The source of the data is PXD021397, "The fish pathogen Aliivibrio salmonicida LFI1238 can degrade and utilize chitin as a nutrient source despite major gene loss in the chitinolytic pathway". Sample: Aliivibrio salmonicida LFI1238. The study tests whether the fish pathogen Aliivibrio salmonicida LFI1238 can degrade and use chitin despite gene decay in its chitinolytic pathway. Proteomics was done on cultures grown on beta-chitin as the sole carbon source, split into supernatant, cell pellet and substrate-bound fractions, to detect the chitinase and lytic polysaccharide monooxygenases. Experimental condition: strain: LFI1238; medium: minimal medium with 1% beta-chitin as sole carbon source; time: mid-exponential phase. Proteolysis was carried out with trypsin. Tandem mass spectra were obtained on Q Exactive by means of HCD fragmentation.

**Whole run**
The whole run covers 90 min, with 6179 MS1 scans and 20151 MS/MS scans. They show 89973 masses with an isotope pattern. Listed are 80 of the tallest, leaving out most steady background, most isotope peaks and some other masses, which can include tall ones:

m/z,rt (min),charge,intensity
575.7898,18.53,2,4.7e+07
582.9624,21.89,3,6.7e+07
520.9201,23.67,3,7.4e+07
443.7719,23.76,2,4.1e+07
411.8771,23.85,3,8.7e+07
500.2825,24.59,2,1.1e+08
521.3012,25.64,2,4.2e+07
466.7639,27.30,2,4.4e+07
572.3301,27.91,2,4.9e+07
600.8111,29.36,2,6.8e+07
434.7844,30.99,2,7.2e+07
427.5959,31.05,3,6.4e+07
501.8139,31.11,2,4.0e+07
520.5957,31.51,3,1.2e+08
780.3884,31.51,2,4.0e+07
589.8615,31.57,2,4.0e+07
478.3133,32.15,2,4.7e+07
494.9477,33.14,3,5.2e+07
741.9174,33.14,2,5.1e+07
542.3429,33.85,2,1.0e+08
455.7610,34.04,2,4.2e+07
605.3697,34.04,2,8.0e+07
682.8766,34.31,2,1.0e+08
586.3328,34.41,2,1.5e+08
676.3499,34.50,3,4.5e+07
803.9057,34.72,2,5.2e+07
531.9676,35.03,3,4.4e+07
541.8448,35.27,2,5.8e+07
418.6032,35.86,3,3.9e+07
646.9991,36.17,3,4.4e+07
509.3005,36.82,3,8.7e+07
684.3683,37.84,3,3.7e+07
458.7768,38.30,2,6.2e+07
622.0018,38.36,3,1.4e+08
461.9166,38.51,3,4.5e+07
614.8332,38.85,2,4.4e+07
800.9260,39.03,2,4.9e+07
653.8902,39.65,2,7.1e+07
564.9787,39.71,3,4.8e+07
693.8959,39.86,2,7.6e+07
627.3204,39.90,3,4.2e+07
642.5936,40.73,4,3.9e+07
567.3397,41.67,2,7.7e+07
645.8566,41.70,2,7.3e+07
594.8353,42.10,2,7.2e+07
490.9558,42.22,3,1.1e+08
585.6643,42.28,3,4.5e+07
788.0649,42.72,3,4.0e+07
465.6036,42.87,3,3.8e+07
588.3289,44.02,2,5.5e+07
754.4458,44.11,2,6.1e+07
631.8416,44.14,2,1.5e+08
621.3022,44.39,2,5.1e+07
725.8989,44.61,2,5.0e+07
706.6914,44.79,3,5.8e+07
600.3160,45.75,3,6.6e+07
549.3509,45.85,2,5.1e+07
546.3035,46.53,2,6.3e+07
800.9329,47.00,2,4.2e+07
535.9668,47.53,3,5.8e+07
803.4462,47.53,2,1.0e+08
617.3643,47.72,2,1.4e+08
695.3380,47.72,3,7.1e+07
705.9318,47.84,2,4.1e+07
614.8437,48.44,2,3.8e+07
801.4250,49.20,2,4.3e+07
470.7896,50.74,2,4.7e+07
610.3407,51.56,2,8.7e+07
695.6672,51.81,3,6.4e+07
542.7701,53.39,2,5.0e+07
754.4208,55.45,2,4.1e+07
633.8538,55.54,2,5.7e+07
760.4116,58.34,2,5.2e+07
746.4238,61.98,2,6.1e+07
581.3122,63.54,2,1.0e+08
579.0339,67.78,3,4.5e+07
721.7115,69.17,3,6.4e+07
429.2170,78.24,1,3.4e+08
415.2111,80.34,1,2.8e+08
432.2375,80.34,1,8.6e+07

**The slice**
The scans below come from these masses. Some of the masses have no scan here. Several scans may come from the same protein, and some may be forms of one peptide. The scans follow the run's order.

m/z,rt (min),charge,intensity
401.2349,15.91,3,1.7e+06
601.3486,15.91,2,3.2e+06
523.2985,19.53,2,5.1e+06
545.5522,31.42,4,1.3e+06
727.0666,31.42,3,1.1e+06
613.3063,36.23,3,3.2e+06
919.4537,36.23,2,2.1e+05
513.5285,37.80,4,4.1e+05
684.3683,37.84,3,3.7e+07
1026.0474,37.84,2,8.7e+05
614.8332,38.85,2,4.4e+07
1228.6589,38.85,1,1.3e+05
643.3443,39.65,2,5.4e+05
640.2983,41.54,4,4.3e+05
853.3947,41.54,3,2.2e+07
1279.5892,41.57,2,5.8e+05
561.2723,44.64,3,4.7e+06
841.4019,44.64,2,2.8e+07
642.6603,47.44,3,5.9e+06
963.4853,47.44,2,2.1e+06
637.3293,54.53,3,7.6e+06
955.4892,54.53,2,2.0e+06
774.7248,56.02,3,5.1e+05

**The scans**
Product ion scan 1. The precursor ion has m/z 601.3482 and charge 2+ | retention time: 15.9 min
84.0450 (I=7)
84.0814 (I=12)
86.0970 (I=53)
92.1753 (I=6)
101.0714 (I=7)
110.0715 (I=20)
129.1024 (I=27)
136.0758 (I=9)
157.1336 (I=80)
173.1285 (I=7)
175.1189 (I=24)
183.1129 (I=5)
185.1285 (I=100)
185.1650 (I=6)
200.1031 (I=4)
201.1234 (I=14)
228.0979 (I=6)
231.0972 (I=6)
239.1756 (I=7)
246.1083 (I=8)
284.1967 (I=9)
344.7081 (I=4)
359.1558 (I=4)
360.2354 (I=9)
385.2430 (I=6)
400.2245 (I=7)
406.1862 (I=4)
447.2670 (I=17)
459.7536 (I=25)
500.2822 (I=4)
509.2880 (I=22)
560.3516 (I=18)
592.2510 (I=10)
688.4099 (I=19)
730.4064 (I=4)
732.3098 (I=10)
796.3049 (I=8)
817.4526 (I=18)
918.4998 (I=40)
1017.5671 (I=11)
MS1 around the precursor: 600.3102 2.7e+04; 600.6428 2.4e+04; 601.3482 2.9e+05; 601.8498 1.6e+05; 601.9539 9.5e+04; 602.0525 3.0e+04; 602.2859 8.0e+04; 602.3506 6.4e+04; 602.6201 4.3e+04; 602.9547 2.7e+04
Plausible peptides: {"ALVTEQLSGKR": "99%"}
Source protein: Phosphoenolpyruvate carboxykinase (ATP) (pckA, B6EGP7)
Peak labels: 84.0450 -> Imm-E-H2O | 84.0814 -> Imm-K-NH3 | 86.0970 -> Imm-L/I | 101.0714 -> Imm-Q | 157.1336 -> a2 | 173.1285 -> VT-CO internal | 175.1189 -> y1 | 183.1129 -> VT-H2O internal | 185.1285 -> b2 | 201.1234 -> VT internal | 231.0972 -> TE internal | 284.1967 -> b3 | 344.7081 -> y6(2+) | 359.1558 -> TEQ internal | 360.2354 -> y3 | 385.2430 -> b4 | 400.2245 -> y7-H2O(2+) | 447.2670 -> y4 | 459.7536 -> y8(2+) | 500.2822 -> y9-H2O(2+) | 509.2880 -> y9(2+) | 560.3516 -> y5 | 688.4099 -> y6 | 817.4526 -> y7 | 918.4998 -> y8 | 1017.5671 -> y9

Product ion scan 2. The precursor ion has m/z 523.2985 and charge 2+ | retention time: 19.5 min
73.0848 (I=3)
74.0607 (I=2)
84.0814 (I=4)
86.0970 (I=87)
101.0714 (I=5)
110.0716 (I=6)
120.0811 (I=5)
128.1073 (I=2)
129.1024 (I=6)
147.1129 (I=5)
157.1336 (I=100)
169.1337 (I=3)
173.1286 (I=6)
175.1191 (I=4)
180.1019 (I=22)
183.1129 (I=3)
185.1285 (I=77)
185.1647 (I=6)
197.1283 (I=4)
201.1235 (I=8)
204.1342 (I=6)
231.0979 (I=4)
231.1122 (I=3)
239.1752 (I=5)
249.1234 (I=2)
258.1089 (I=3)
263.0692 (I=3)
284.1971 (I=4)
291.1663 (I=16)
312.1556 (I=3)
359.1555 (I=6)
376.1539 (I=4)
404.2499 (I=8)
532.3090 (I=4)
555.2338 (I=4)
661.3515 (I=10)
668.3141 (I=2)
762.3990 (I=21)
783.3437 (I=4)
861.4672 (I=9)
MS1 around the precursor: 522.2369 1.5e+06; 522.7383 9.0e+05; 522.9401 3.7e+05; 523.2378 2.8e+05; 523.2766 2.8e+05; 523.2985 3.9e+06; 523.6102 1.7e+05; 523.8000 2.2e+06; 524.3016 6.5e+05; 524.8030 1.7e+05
Relative to scan 1, the neutral mass is about 156.10 Da lighter. Recurring here: that scan's b2 and b3. Moved by the same mass: scan 1's y3 to 204.1342 (y2 here), y4 to 291.1663 (y3 here), y5 to 404.2499 (y4 here), y6 to 532.3090 (y5 here), y7 to 661.3515 (y6 here).
Plausible peptides: {"ALVTEQLSGK": "99%"}
Source protein: Phosphoenolpyruvate carboxykinase (ATP) (pckA, B6EGP7)
Peak labels: 74.0607 -> Imm-T | 84.0814 -> Imm-K-NH3 | 86.0970 -> Imm-L/I | 101.0714 -> Imm-Q | 129.1024 -> y1-H2O | 147.1129 -> y1 | 157.1336 -> a2 | 173.1286 -> VT-CO internal | 183.1129 -> VT-H2O internal | 185.1285 -> b2 | 201.1235 -> VT internal | 204.1342 -> y2 | 231.0979 -> TE internal | 258.1089 -> EQ internal | 284.1971 -> b3 | 291.1663 -> y3 | 359.1555 -> TEQ internal | 404.2499 -> y4 | 532.3090 -> y5 | 661.3515 -> y6 | 762.3990 -> y7 | 861.4672 -> y8
Further peaks fit a co-eluting peptide: LM(ox)DLGC(cam)YR [z=2] - 175.1191 -> y1 | 376.1539 -> b3 | 555.2338 -> y4 | 668.3141 -> y5 | 783.3437 -> y6

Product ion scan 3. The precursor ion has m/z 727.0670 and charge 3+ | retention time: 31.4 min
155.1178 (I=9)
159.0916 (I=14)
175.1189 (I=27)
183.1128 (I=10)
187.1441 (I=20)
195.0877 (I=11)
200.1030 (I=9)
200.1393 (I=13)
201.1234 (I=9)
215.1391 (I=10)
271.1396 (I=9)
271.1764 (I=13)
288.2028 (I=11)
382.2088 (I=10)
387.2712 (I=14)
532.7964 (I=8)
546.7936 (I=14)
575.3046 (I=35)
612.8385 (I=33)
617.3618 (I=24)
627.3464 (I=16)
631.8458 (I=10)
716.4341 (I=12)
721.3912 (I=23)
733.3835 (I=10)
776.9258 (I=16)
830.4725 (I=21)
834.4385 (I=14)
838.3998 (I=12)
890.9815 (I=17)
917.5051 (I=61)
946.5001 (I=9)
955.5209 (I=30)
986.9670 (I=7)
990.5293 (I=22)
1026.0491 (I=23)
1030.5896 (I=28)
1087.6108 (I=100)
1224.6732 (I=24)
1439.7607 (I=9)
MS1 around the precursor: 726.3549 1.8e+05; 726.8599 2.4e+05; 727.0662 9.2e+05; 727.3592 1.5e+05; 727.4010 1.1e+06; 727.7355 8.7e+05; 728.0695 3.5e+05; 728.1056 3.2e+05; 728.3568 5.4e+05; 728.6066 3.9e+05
Plausible peptides: {"KAAQLDLSQHGLSNVTEVLR": "99%"}
Source protein: Phosphoenolpyruvate carboxykinase (ATP) (pckA, B6EGP7)
Peak labels: 175.1189 -> y1 | 183.1128 -> b2-NH3 | 195.0877 -> HG internal | 200.1030 -> AQ internal | 200.1393 -> b2 | 201.1234 -> LS internal | 271.1396 -> AAQ internal | 271.1764 -> b3 | 288.2028 -> y2 | 382.2088 -> b4-NH3 | 387.2712 -> y3 | 546.7936 -> b10(2+) | 575.3046 -> b11(2+) | 612.8385 -> y11(2+) | 617.3618 -> y5 | 627.3464 -> b6 | 631.8458 -> b12(2+) | 716.4341 -> y6 | 721.3912 -> p-NH3(3+) | 776.9258 -> y14(2+) | 830.4725 -> y7 | 834.4385 -> y15(2+) | 890.9815 -> y16(2+) | 917.5051 -> y8 | 946.5001 -> b18(2+) | 955.5209 -> b9 | 990.5293 -> y18(2+) | 1026.0491 -> y19(2+) | 1030.5896 -> y9 | 1087.6108 -> y10 | 1224.6732 -> y11 | 1439.7607 -> y13

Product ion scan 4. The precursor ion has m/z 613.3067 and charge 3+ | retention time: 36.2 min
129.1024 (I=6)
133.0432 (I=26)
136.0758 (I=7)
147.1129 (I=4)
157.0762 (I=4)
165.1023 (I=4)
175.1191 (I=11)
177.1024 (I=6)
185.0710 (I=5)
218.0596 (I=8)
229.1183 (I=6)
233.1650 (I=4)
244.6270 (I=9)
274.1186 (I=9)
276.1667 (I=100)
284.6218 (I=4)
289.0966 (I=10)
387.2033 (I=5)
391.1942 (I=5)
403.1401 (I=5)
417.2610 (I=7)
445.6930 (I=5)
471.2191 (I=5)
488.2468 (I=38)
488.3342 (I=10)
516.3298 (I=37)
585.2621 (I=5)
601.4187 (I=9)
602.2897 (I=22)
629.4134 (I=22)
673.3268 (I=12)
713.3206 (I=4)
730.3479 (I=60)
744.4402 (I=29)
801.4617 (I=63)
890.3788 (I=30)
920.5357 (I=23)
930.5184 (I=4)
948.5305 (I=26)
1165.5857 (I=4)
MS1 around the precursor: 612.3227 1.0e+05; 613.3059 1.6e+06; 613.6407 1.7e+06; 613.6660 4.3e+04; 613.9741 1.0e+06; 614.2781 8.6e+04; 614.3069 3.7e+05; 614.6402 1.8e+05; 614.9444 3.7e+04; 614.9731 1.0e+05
Plausible peptides: {"RLFVIDGFC(cam)GANPDTR": "99%"}
Source protein: Phosphoenolpyruvate carboxykinase (ATP) (pckA, B6EGP7)
Peak labels: 133.0432 -> Imm-C(cam) | 175.1191 -> y1 | 218.0596 -> C(cam)G internal | 229.1183 -> ID internal | 244.6270 -> y4(2+) | 276.1667 -> y2 | 289.0966 -> C(cam)GA internal | 391.1942 -> y3 | 403.1401 -> C(cam)GAN internal | 417.2610 -> b3 | 445.6930 -> y8(2+) | 471.2191 -> y4-NH3 | 488.2468 -> y4 | 488.3342 -> a4 | 516.3298 -> b4 | 585.2621 -> y5-NH3 | 601.4187 -> a5 | 602.2897 -> y5 | 629.4134 -> b5 | 673.3268 -> y6 | 713.3206 -> y7-NH3 | 730.3479 -> y7 | 744.4402 -> b6 | 801.4617 -> b7 | 890.3788 -> y8 | 920.5357 -> a8 | 930.5184 -> b8-H2O | 948.5305 -> b8 | 1165.5857 -> b10

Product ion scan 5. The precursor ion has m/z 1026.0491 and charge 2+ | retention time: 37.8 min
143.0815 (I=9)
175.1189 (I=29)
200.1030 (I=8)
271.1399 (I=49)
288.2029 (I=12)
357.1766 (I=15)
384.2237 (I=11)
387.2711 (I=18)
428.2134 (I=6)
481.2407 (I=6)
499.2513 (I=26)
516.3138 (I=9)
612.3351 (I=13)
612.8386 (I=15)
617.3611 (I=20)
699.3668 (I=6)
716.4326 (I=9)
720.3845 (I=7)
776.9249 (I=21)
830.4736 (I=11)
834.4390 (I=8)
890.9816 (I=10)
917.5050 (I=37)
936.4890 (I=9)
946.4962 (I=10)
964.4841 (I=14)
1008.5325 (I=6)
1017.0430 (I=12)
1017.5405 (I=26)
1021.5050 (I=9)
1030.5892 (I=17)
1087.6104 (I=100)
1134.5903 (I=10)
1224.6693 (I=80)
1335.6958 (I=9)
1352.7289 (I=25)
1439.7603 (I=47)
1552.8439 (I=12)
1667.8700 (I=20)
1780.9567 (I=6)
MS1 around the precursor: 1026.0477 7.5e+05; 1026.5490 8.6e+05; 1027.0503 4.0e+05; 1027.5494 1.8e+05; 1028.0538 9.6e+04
Against scan 3, this peptide measures about 128.10 Da lighter. Recurring here: scan 3's y9, y10, y11, y11(2+), y13, y14(2+), y15(2+) and y16(2+). Shifted by that mass: scan 3's b3 to 143.0815 (b2 here), b6 to 499.2513 (b5 here).
Plausible peptides: {"AAQLDLSQHGLSNVTEVLR": "99%"}
Source protein: Phosphoenolpyruvate carboxykinase (ATP) (pckA, B6EGP7)
Peak labels: 143.0815 -> b2 | 175.1189 -> y1 | 200.1030 -> AQ internal | 271.1399 -> b3 | 288.2029 -> y2 | 357.1766 -> QLD internal | 384.2237 -> b4 | 387.2711 -> y3 | 428.2134 -> AQLD internal | 481.2407 -> b5-H2O | 499.2513 -> b5 | 516.3138 -> y4 | 612.3351 -> b6 | 612.8386 -> y11(2+) | 617.3611 -> y5 | 699.3668 -> b7 | 716.4326 -> y6 | 720.3845 -> y13(2+) | 776.9249 -> y14(2+) | 830.4736 -> y7 | 834.4390 -> y15(2+) | 890.9816 -> y16(2+) | 917.5050 -> y8 | 936.4890 -> a9 | 946.4962 -> y17-NH3(2+) | 964.4841 -> b9 | 1017.0430 -> p-H2O(2+) | 1017.5405 -> p-NH3(2+) | 1021.5050 -> b10 | 1030.5892 -> y9 | 1087.6104 -> y10 | 1134.5903 -> b11 | 1224.6693 -> y11 | 1335.6958 -> y12-NH3 | 1352.7289 -> y12 | 1439.7603 -> y13 | 1552.8439 -> y14 | 1667.8700 -> y15 | 1780.9567 -> y16

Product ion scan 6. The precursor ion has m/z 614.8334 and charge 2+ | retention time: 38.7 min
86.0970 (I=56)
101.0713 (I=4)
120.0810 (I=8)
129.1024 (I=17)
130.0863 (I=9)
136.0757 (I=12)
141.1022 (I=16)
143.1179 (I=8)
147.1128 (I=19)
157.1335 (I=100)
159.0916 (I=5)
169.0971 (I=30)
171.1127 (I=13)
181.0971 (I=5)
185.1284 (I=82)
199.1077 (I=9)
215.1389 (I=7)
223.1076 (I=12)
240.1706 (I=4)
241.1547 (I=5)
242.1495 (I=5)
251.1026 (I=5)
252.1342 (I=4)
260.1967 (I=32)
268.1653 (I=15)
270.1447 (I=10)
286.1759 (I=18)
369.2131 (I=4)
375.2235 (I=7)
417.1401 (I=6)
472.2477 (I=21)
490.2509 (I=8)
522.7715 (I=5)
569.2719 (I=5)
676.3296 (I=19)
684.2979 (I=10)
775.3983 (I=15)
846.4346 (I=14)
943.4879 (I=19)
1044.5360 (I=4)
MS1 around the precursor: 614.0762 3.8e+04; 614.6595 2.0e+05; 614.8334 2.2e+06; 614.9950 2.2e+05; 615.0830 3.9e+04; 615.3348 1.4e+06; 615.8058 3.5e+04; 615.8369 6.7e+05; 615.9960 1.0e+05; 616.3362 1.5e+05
Plausible peptides: {"AITPAVWDDLK": "99%"}
Source protein: Phosphoenolpyruvate carboxykinase (ATP) (pckA, B6EGP7)
Peak labels: 86.0970 -> Imm-L/I | 129.1024 -> y1-H2O | 130.0863 -> y1-NH3 | 141.1022 -> PA-CO internal | 143.1179 -> AV-CO internal | 147.1128 -> y1 | 157.1335 -> a2 | 159.0916 -> Imm-W | 169.0971 -> PA internal | 171.1127 -> AV internal | 181.0971 -> TP-H2O internal | 185.1284 -> b2 | 199.1077 -> TP internal | 215.1389 -> IT internal | 252.1342 -> TPA-H2O internal | 260.1967 -> y2 | 268.1653 -> b3-H2O | 270.1447 -> TPA internal | 286.1759 -> b3 | 369.2131 -> TPAV internal | 375.2235 -> y3 | 417.1401 -> WDD internal | 472.2477 -> y8(2+) | 490.2509 -> y4 | 522.7715 -> y9(2+) | 569.2719 -> PAVWD internal | 676.3296 -> y5 | 684.2979 -> PAVWDD internal | 775.3983 -> y6 | 846.4346 -> y7 | 943.4879 -> y8 | 1044.5360 -> y9

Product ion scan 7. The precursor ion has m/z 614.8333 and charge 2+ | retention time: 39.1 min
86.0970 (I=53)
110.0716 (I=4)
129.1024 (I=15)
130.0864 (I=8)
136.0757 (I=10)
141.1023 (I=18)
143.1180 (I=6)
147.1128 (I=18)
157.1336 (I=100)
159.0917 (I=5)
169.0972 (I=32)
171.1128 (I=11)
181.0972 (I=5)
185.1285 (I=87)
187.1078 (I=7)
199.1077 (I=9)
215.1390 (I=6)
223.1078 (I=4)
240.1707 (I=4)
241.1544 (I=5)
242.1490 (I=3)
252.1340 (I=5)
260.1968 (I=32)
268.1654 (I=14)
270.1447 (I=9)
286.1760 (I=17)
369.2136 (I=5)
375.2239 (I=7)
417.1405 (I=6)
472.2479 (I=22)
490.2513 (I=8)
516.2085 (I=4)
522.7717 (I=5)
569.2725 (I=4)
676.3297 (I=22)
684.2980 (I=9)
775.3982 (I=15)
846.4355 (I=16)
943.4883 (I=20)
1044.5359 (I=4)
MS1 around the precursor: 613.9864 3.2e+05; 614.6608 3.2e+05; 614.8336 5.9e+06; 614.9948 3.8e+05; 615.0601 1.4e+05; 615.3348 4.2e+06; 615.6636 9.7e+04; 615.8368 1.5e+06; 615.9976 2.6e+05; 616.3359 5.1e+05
Same precursor as scan 6 and at about the same time. The peaks in common include scan 6's y4, y5, y6, y7, y8, y8(2+), y9 and y9(2+).
Plausible peptides: {"AITPAVWDDLK": "99%"}
Source protein: Phosphoenolpyruvate carboxykinase (ATP) (pckA, B6EGP7)
Peak labels: 86.0970 -> Imm-L/I | 129.1024 -> y1-H2O | 130.0864 -> y1-NH3 | 141.1023 -> PA-CO internal | 143.1180 -> AV-CO internal | 147.1128 -> y1 | 157.1336 -> a2 | 159.0917 -> Imm-W | 169.0972 -> PA internal | 171.1128 -> AV internal | 181.0972 -> TP-H2O internal | 185.1285 -> b2 | 199.1077 -> TP internal | 215.1390 -> IT internal | 252.1340 -> TPA-H2O internal | 260.1968 -> y2 | 268.1654 -> b3-H2O | 270.1447 -> TPA internal | 286.1760 -> b3 | 369.2136 -> TPAV internal | 375.2239 -> y3 | 417.1405 -> WDD internal | 472.2479 -> y8(2+) | 490.2513 -> y4 | 516.2085 -> VWDD internal | 522.7717 -> y9(2+) | 569.2725 -> PAVWD internal | 676.3297 -> y5 | 684.2980 -> PAVWDD internal | 775.3982 -> y6 | 846.4355 -> y7 | 943.4883 -> y8 | 1044.5359 -> y9

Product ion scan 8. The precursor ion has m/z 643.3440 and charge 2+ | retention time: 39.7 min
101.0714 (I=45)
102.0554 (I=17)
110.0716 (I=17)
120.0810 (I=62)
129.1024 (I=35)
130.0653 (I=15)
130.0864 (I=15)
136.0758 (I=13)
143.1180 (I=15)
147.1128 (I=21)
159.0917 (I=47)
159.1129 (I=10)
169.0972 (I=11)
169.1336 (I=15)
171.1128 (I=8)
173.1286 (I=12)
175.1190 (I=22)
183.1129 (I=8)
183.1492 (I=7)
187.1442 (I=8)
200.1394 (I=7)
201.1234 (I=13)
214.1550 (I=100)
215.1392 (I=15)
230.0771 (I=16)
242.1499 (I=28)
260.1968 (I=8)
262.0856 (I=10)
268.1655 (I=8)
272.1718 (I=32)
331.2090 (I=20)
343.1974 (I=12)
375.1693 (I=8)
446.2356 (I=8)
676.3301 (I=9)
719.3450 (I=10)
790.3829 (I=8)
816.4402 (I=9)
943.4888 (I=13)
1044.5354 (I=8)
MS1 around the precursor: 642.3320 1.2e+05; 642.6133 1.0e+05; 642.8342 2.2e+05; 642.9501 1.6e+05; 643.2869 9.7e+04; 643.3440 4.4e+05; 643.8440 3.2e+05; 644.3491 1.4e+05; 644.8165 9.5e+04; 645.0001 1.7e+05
Relative to scan 6, this peptide measures about 57.02 Da heavier. The peaks in common include scan 6's y1, y2, y5, y8 and y9. Shifted by that mass: scan 6's b2 to 242.1499, b3 to 343.1974.
Plausible peptides: {"(cam)-AITPAVWDDLK": "70%", "none of these": "30%"}
Source protein: Phosphoenolpyruvate carboxykinase (ATP) (pckA, B6EGP7), if the peptide is right
Peak labels: 101.0714 -> a1 | 129.1024 -> y1-H2O | 130.0864 -> y1-NH3 | 143.1180 -> AV-CO internal | 147.1128 -> y1 | 159.0917 -> Imm-W | 169.0972 -> PA internal | 171.1128 -> AV internal | 187.1442 -> IT-CO internal | 214.1550 -> a2 | 215.1392 -> IT internal | 242.1499 -> b2 | 260.1968 -> y2 | 268.1655 -> PAV internal | 343.1974 -> b3 | 676.3301 -> y5 | 943.4888 -> y8 | 1044.5354 -> y9

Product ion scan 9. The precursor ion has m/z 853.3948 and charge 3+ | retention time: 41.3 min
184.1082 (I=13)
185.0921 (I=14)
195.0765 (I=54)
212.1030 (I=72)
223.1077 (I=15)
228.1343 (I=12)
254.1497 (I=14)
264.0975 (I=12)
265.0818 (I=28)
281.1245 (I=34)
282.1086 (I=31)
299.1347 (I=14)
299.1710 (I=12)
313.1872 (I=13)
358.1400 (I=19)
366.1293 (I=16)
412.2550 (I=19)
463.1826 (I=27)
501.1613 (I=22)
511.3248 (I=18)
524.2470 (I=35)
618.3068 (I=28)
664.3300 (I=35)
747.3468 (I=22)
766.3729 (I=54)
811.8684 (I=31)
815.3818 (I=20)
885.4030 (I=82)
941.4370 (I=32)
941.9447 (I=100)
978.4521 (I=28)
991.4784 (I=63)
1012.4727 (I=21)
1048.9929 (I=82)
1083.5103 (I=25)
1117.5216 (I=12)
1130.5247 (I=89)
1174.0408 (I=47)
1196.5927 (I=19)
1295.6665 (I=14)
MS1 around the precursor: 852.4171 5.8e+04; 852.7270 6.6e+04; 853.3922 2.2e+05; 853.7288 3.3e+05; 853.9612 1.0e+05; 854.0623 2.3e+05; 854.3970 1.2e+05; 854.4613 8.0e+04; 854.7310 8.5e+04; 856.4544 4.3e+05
Plausible peptides: {"NPSYDVLFEEETRPDLEGYER": "99%"}
Source protein: Phosphoenolpyruvate carboxykinase (ATP) (pckA, B6EGP7)
Peak labels: 184.1082 -> a2 | 185.0921 -> PS internal | 195.0765 -> b2-NH3 | 212.1030 -> b2 | 281.1245 -> b3-H2O | 282.1086 -> b3-NH3 | 299.1347 -> b3 | 366.1293 -> SYD internal | 463.1826 -> PSYD internal | 524.2470 -> y4 | 618.3068 -> y10(2+) | 747.3468 -> y12(2+) | 766.3729 -> y6 | 811.8684 -> y13(2+) | 815.3818 -> y20(3+) | 885.4030 -> y14(2+) | 941.9447 -> y15(2+) | 978.4521 -> y8 | 991.4784 -> y16(2+) | 1048.9929 -> y17(2+) | 1117.5216 -> y9-NH3 | 1130.5247 -> y18(2+) | 1174.0408 -> y19(2+)
Further peaks fit a co-eluting peptide: AAIGVVLAAGGYPADYAK [z=2] - 313.1872 -> b4 | 412.2550 -> b5 | 511.3248 -> b6 | 664.3300 -> y6 | 941.4370 -> y9 | 1012.4727 -> y10 | 1083.5103 -> y11 | 1196.5927 -> y12 | 1295.6665 -> y13

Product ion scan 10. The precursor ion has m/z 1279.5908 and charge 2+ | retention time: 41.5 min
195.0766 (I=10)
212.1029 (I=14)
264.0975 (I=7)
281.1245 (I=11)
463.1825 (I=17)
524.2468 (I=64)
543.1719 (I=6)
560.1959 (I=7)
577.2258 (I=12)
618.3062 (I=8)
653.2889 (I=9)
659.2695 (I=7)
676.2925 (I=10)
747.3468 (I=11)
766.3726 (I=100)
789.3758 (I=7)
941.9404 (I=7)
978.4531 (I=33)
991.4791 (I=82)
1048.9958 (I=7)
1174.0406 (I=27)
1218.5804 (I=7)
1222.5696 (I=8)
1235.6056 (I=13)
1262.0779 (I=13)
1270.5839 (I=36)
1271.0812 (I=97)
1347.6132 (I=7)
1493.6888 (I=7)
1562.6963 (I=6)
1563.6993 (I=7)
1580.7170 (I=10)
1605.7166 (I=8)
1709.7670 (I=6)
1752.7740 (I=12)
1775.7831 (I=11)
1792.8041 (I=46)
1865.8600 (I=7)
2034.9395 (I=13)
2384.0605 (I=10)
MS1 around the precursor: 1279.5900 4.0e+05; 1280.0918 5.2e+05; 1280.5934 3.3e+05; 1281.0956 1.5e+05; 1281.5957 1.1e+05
Same neutral mass as scan 9, in a different charge state and at about the same time. Shared peaks include that scan's y6, y8, y10(2+), y12(2+), y15(2+), y16(2+), y17(2+) and y19(2+).
Plausible peptides: {"NPSYDVLFEEETRPDLEGYER": "99%"}
Source protein: Phosphoenolpyruvate carboxykinase (ATP) (pckA, B6EGP7)
Peak labels: 195.0766 -> b2-NH3 | 212.1029 -> b2 | 281.1245 -> b3-H2O | 463.1825 -> PSYD internal | 524.2468 -> y4 | 560.1959 -> b5-NH3 | 577.2258 -> b5 | 618.3062 -> y10(2+) | 653.2889 -> y5 | 659.2695 -> b6-NH3 | 676.2925 -> b6 | 747.3468 -> y12(2+) | 766.3726 -> y6 | 789.3758 -> b7 | 941.9404 -> y15(2+) | 978.4531 -> y8 | 991.4791 -> y16(2+) | 1048.9958 -> y17(2+) | 1174.0406 -> y19(2+) | 1218.5804 -> y10-NH3 | 1222.5696 -> y20(2+) | 1235.6056 -> y10 | 1270.5839 -> p-H2O(2+) | 1271.0812 -> p-NH3(2+) | 1347.6132 -> y11-NH3 | 1493.6888 -> y12 | 1563.6993 -> b13-NH3 | 1580.7170 -> b13 | 1605.7166 -> y13-NH3 | 1752.7740 -> y14-NH3 | 1775.7831 -> b15-NH3 | 1792.8041 -> b15 | 1865.8600 -> y15-NH3 | 2034.9395 -> b17 | 2384.0605 -> b20

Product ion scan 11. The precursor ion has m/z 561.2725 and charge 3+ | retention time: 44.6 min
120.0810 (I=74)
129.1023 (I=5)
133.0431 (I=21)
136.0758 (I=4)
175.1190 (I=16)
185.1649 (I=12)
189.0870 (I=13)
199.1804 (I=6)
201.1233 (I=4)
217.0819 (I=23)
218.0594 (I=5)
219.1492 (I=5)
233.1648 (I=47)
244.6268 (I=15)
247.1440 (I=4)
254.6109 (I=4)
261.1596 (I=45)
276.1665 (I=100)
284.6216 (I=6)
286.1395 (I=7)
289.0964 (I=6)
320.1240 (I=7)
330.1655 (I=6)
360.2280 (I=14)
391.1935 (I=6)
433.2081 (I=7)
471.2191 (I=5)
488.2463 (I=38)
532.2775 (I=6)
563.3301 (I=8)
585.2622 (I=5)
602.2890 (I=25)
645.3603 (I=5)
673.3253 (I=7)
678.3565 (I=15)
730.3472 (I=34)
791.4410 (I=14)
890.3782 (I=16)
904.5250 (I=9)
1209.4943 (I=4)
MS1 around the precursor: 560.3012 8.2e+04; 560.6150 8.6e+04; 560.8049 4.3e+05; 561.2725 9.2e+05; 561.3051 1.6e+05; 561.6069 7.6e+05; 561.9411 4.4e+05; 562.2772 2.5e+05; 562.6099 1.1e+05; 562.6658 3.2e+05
Relative to scan 4, the neutral mass is about 156.10 Da lighter. Recurring here: that scan's y2, y3, y4, y4(2+), y5, y6, y7 and y8. Shifted by that mass: that scan's b3 to 261.1596 (b2 here), b4 to 360.2280 (b3 here), b7 to 645.3603 (b6 here).
Plausible peptides: {"LFVIDGFC(cam)GANPDTR": "99%"}
Source protein: Phosphoenolpyruvate carboxykinase (ATP) (pckA, B6EGP7)
Peak labels: 120.0810 -> Imm-F | 133.0431 -> Imm-C(cam) | 175.1190 -> y1 | 189.0870 -> DT-CO internal | 217.0819 -> DT internal | 218.0594 -> C(cam)G internal | 219.1492 -> FV-CO internal | 233.1648 -> a2 | 244.6268 -> y4(2+) | 247.1440 -> FV internal | 261.1596 -> b2 | 276.1665 -> y2 | 286.1395 -> IDG internal | 289.0964 -> C(cam)GA internal | 320.1240 -> DGF internal | 360.2280 -> b3 | 391.1935 -> y3 | 433.2081 -> IDGF internal | 471.2191 -> y4-NH3 | 488.2463 -> y4 | 585.2622 -> y5-NH3 | 602.2890 -> y5 | 645.3603 -> b6 | 673.3253 -> y6 | 730.3472 -> y7 | 890.3782 -> y8 | 1209.4943 -> y11

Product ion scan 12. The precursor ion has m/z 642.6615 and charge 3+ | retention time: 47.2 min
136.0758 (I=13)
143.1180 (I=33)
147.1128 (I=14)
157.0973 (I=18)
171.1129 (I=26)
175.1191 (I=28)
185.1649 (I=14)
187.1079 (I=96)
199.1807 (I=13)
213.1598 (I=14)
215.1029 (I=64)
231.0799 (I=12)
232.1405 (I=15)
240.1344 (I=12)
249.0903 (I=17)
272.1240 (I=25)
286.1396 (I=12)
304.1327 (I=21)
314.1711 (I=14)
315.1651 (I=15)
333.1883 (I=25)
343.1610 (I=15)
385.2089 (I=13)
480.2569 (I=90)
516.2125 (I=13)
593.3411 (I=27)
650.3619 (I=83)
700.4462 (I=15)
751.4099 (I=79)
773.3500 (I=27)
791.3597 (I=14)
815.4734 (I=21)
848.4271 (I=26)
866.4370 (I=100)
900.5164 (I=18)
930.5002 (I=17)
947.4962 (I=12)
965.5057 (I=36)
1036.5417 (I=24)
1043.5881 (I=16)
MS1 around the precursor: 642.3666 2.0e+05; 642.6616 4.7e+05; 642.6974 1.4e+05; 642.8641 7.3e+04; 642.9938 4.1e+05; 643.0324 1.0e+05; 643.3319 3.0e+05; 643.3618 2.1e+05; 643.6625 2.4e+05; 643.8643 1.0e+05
Plausible peptides: {"GVM(ox)TELGSVAVDTGIFTGR": "99%"}
Source protein: Phosphoenolpyruvate carboxykinase (ATP) (pckA, B6EGP7)
Peak labels: 143.1180 -> LG-CO internal | 157.0973 -> b2 | 171.1129 -> LG internal | 175.1191 -> y1 | 187.1079 -> SV internal | 215.1029 -> VD internal | 231.0799 -> M(ox)T-H2O internal | 232.1405 -> y2 | 240.1344 -> b3-CH4SO | 249.0903 -> M(ox)T internal | 286.1396 -> AVD internal | 304.1327 -> b3 | 315.1651 -> GSVA internal | 333.1883 -> y3 | 385.2089 -> VAVD internal | 480.2569 -> y4 | 516.2125 -> b5-H2O | 593.3411 -> y5 | 650.3619 -> y6 | 751.4099 -> y7 | 773.3500 -> b8-H2O | 791.3597 -> b8 | 848.4271 -> y8-H2O | 866.4370 -> y8 | 947.4962 -> y9-H2O | 965.5057 -> y9 | 1036.5417 -> y10

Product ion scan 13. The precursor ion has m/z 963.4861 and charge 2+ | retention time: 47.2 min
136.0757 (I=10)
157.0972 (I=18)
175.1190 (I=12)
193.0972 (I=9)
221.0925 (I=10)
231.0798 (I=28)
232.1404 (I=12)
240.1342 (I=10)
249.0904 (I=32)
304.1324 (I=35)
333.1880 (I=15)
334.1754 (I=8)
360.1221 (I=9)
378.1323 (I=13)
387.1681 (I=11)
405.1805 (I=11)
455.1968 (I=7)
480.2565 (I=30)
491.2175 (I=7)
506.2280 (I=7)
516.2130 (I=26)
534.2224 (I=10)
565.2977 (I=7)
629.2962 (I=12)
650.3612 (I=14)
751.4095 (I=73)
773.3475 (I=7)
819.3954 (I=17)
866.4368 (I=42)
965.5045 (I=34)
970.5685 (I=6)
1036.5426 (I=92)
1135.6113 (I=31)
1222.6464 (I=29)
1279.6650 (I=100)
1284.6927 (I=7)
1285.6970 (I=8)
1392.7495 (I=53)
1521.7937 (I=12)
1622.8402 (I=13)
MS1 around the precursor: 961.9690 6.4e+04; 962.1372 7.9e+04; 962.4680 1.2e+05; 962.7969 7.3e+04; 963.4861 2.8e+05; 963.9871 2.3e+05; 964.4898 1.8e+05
The same neutral mass as scan 12, in a different charge state and at about the same time. Recurring here: that scan's y2, y3, y4, y6, y7, y8, y9 and y10.
Plausible peptides: {"GVM(ox)TELGSVAVDTGIFTGR": "99%"}
Source protein: Phosphoenolpyruvate carboxykinase (ATP) (pckA, B6EGP7)
Peak labels: 157.0972 -> b2 | 175.1190 -> y1 | 231.0798 -> M(ox)T-H2O internal | 232.1404 -> y2 | 240.1342 -> b3-CH4SO | 249.0904 -> M(ox)T internal | 304.1324 -> b3 | 333.1880 -> y3 | 360.1221 -> M(ox)TE-H2O internal | 378.1323 -> M(ox)TE internal | 387.1681 -> b4-H2O | 405.1805 -> b4 | 480.2565 -> y4 | 491.2175 -> M(ox)TEL internal | 506.2280 -> a5 | 516.2130 -> b5-H2O | 534.2224 -> b5 | 629.2962 -> b6-H2O | 650.3612 -> y6 | 751.4095 -> y7 | 773.3475 -> b8-H2O | 866.4368 -> y8 | 965.5045 -> y9 | 1036.5426 -> y10 | 1135.6113 -> y11 | 1222.6464 -> y12 | 1279.6650 -> y13 | 1392.7495 -> y14 | 1521.7937 -> y15 | 1622.8402 -> y16

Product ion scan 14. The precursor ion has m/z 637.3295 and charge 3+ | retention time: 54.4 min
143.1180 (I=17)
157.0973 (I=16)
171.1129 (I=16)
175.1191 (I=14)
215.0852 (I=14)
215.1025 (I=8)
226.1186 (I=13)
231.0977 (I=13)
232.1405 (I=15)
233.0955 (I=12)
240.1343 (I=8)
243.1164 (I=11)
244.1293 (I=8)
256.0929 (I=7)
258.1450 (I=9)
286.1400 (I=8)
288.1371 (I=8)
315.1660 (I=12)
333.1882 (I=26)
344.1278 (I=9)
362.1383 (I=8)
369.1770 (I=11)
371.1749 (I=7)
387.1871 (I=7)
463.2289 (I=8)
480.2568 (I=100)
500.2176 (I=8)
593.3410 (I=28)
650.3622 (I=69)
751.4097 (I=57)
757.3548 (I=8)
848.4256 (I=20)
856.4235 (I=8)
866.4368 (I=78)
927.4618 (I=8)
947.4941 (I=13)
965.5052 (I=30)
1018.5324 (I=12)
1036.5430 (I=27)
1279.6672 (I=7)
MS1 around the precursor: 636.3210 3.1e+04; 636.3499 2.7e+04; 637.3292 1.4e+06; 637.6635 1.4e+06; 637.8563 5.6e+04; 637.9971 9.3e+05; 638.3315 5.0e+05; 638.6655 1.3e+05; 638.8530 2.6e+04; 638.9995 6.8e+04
Compared with scan 13, this peptide measures about 15.99 Da lighter. Shared peaks include scan 13's y3, y4, y6, y7, y8, y9, y10 and y13. Shifted by that mass: scan 13's b3 to 288.1371.
Plausible peptides: {"GVMTELGSVAVDTGIFTGR": "99%"}
Source protein: Phosphoenolpyruvate carboxykinase (ATP) (pckA, B6EGP7)
Peak labels: 143.1180 -> LG-CO internal | 157.0973 -> b2 | 171.1129 -> LG internal | 175.1191 -> y1 | 215.0852 -> MT-H2O internal | 215.1025 -> VD internal | 226.1186 -> GSV-H2O internal | 231.0977 -> TE internal | 232.1405 -> y2 | 233.0955 -> MT internal | 240.1343 -> LGS-H2O internal | 244.1293 -> GSV internal | 258.1450 -> LGS internal | 286.1400 -> AVD internal | 288.1371 -> b3 | 315.1660 -> GSVA internal | 333.1882 -> y3 | 344.1278 -> MTE-H2O internal | 362.1383 -> MTE internal | 371.1749 -> b4-H2O | 387.1871 -> ELGS internal | 463.2289 -> y4-NH3 | 480.2568 -> y4 | 500.2176 -> b5-H2O | 593.3410 -> y5 | 650.3622 -> y6 | 751.4097 -> y7 | 757.3548 -> b8-H2O | 848.4256 -> y8-H2O | 856.4235 -> b9-H2O | 866.4368 -> y8 | 927.4618 -> b10-H2O | 947.4941 -> y9-H2O | 965.5052 -> y9 | 1018.5324 -> y10-H2O | 1036.5430 -> y10 | 1279.6672 -> y13

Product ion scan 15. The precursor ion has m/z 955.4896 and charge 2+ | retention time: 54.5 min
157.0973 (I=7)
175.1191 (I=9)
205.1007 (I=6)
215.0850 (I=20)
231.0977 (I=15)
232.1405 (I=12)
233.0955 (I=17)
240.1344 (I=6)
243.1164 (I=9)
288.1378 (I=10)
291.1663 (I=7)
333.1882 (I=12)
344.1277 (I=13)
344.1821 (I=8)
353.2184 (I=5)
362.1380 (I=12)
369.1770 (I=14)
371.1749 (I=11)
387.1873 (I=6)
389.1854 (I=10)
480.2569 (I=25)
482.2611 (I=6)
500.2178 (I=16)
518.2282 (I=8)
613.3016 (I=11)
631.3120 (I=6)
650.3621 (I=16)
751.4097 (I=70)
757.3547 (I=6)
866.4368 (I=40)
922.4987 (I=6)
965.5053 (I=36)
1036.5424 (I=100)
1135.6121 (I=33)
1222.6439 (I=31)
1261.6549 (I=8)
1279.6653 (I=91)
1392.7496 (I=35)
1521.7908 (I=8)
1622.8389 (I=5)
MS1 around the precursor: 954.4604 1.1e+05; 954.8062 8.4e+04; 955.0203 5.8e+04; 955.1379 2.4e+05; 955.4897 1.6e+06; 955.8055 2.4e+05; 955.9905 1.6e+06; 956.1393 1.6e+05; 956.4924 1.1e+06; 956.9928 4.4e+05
The same neutral mass as scan 14, at another charge and at about the same time. Recurring here: that scan's y3, y4, y6, y7, y8, y9, y10 and y13.
Plausible peptides: {"GVMTELGSVAVDTGIFTGR": "99%"}
Source protein: Phosphoenolpyruvate carboxykinase (ATP) (pckA, B6EGP7)
Peak labels: 157.0973 -> b2 | 175.1191 -> y1 | 205.1007 -> MT-CO internal | 215.0850 -> MT-H2O internal | 231.0977 -> TE internal | 232.1405 -> y2 | 233.0955 -> MT internal | 288.1378 -> b3 | 333.1882 -> y3 | 344.1277 -> MTE-H2O internal | 344.1821 -> TEL internal | 362.1380 -> MTE internal | 371.1749 -> b4-H2O | 387.1873 -> ELGS internal | 389.1854 -> b4 | 480.2569 -> y4 | 500.2178 -> b5-H2O | 518.2282 -> b5 | 613.3016 -> b6-H2O | 631.3120 -> b6 | 650.3621 -> y6 | 751.4097 -> y7 | 757.3547 -> b8-H2O | 866.4368 -> y8 | 965.5053 -> y9 | 1036.5424 -> y10 | 1135.6121 -> y11 | 1222.6439 -> y12 | 1261.6549 -> y13-H2O | 1279.6653 -> y13 | 1392.7496 -> y14 | 1521.7908 -> y15 | 1622.8389 -> y16

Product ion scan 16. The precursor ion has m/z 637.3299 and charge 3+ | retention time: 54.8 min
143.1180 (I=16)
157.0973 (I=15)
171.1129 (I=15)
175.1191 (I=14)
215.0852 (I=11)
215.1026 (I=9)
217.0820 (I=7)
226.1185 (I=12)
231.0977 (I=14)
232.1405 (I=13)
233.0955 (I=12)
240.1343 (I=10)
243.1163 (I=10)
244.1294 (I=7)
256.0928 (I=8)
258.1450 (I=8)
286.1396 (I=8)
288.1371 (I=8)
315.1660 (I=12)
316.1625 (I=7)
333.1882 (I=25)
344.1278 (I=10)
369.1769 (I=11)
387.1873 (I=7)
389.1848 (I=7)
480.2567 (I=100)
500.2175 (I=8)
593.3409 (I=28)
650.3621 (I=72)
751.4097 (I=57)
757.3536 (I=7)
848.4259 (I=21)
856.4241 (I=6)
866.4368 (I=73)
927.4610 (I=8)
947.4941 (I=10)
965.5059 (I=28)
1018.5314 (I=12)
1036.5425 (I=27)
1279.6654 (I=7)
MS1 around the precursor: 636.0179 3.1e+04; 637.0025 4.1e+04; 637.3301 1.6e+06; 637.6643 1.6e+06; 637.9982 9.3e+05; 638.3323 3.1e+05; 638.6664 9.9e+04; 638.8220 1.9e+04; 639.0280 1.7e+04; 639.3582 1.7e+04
The same precursor as scan 14 and at about the same time. Recurring here: that scan's y4, y5, y6, y7, y8, y9, y10 and y13.
Plausible peptides: {"GVMTELGSVAVDTGIFTGR": "99%"}
Source protein: Phosphoenolpyruvate carboxykinase (ATP) (pckA, B6EGP7)
Peak labels: 143.1180 -> LG-CO internal | 157.0973 -> b2 | 171.1129 -> LG internal | 175.1191 -> y1 | 215.0852 -> MT-H2O internal | 215.1026 -> VD internal | 217.0820 -> DT internal | 226.1185 -> GSV-H2O internal | 231.0977 -> TE internal | 232.1405 -> y2 | 233.0955 -> MT internal | 240.1343 -> LGS-H2O internal | 244.1294 -> GSV internal | 258.1450 -> LGS internal | 286.1396 -> AVD internal | 288.1371 -> b3 | 315.1660 -> GSVA internal | 316.1625 -> y3-NH3 | 333.1882 -> y3 | 387.1873 -> ELGS internal | 389.1848 -> b4 | 480.2567 -> y4 | 500.2175 -> b5-H2O | 593.3409 -> y5 | 650.3621 -> y6 | 751.4097 -> y7 | 757.3536 -> b8-H2O | 848.4259 -> y8-H2O | 856.4241 -> b9-H2O | 866.4368 -> y8 | 927.4610 -> b10-H2O | 947.4941 -> y9-H2O | 965.5059 -> y9 | 1018.5314 -> y10-H2O | 1036.5425 -> y10 | 1279.6654 -> y13

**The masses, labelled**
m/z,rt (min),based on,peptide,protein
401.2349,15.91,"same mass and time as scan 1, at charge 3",ALVTEQLSGKR,pckA
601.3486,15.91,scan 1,ALVTEQLSGKR,pckA
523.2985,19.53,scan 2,ALVTEQLSGK,pckA
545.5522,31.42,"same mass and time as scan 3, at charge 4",KAAQLDLSQHGLSNVTEVLR,pckA
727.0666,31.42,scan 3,KAAQLDLSQHGLSNVTEVLR,pckA
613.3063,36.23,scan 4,RLFVIDGFC(cam)GANPDTR,pckA
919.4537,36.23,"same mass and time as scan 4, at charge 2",RLFVIDGFC(cam)GANPDTR,pckA
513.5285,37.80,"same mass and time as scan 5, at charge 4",AAQLDLSQHGLSNVTEVLR,pckA
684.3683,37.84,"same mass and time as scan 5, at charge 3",AAQLDLSQHGLSNVTEVLR,pckA
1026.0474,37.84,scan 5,AAQLDLSQHGLSNVTEVLR,pckA
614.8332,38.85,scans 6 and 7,AITPAVWDDLK,pckA
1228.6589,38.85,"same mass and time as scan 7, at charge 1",AITPAVWDDLK,pckA
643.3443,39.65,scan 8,(cam)-AITPAVWDDLK (uncertain),"pckA, if the peptide is right"
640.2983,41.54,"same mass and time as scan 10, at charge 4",NPSYDVLFEEETRPDLEGYER,pckA
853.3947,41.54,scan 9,NPSYDVLFEEETRPDLEGYER,pckA
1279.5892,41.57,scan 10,NPSYDVLFEEETRPDLEGYER,pckA
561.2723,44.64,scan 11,LFVIDGFC(cam)GANPDTR,pckA
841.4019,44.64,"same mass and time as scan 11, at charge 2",LFVIDGFC(cam)GANPDTR,pckA
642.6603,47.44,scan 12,GVM(ox)TELGSVAVDTGIFTGR,pckA
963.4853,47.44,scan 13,GVM(ox)TELGSVAVDTGIFTGR,pckA
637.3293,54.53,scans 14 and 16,GVMTELGSVAVDTGIFTGR,pckA
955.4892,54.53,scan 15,GVMTELGSVAVDTGIFTGR,pckA
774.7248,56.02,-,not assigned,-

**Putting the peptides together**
- Scans 1, 2, 3, 4, 5, 6, 7, 9, 10, 11, 12, 13, 14, 15 and 16: 9 peptides of Phosphoenolpyruvate carboxykinase (ATP) (pckA, B6EGP7). These scans cover residues 8-67 and 96-132 of its 541 residues. Scan 8 may belong here too.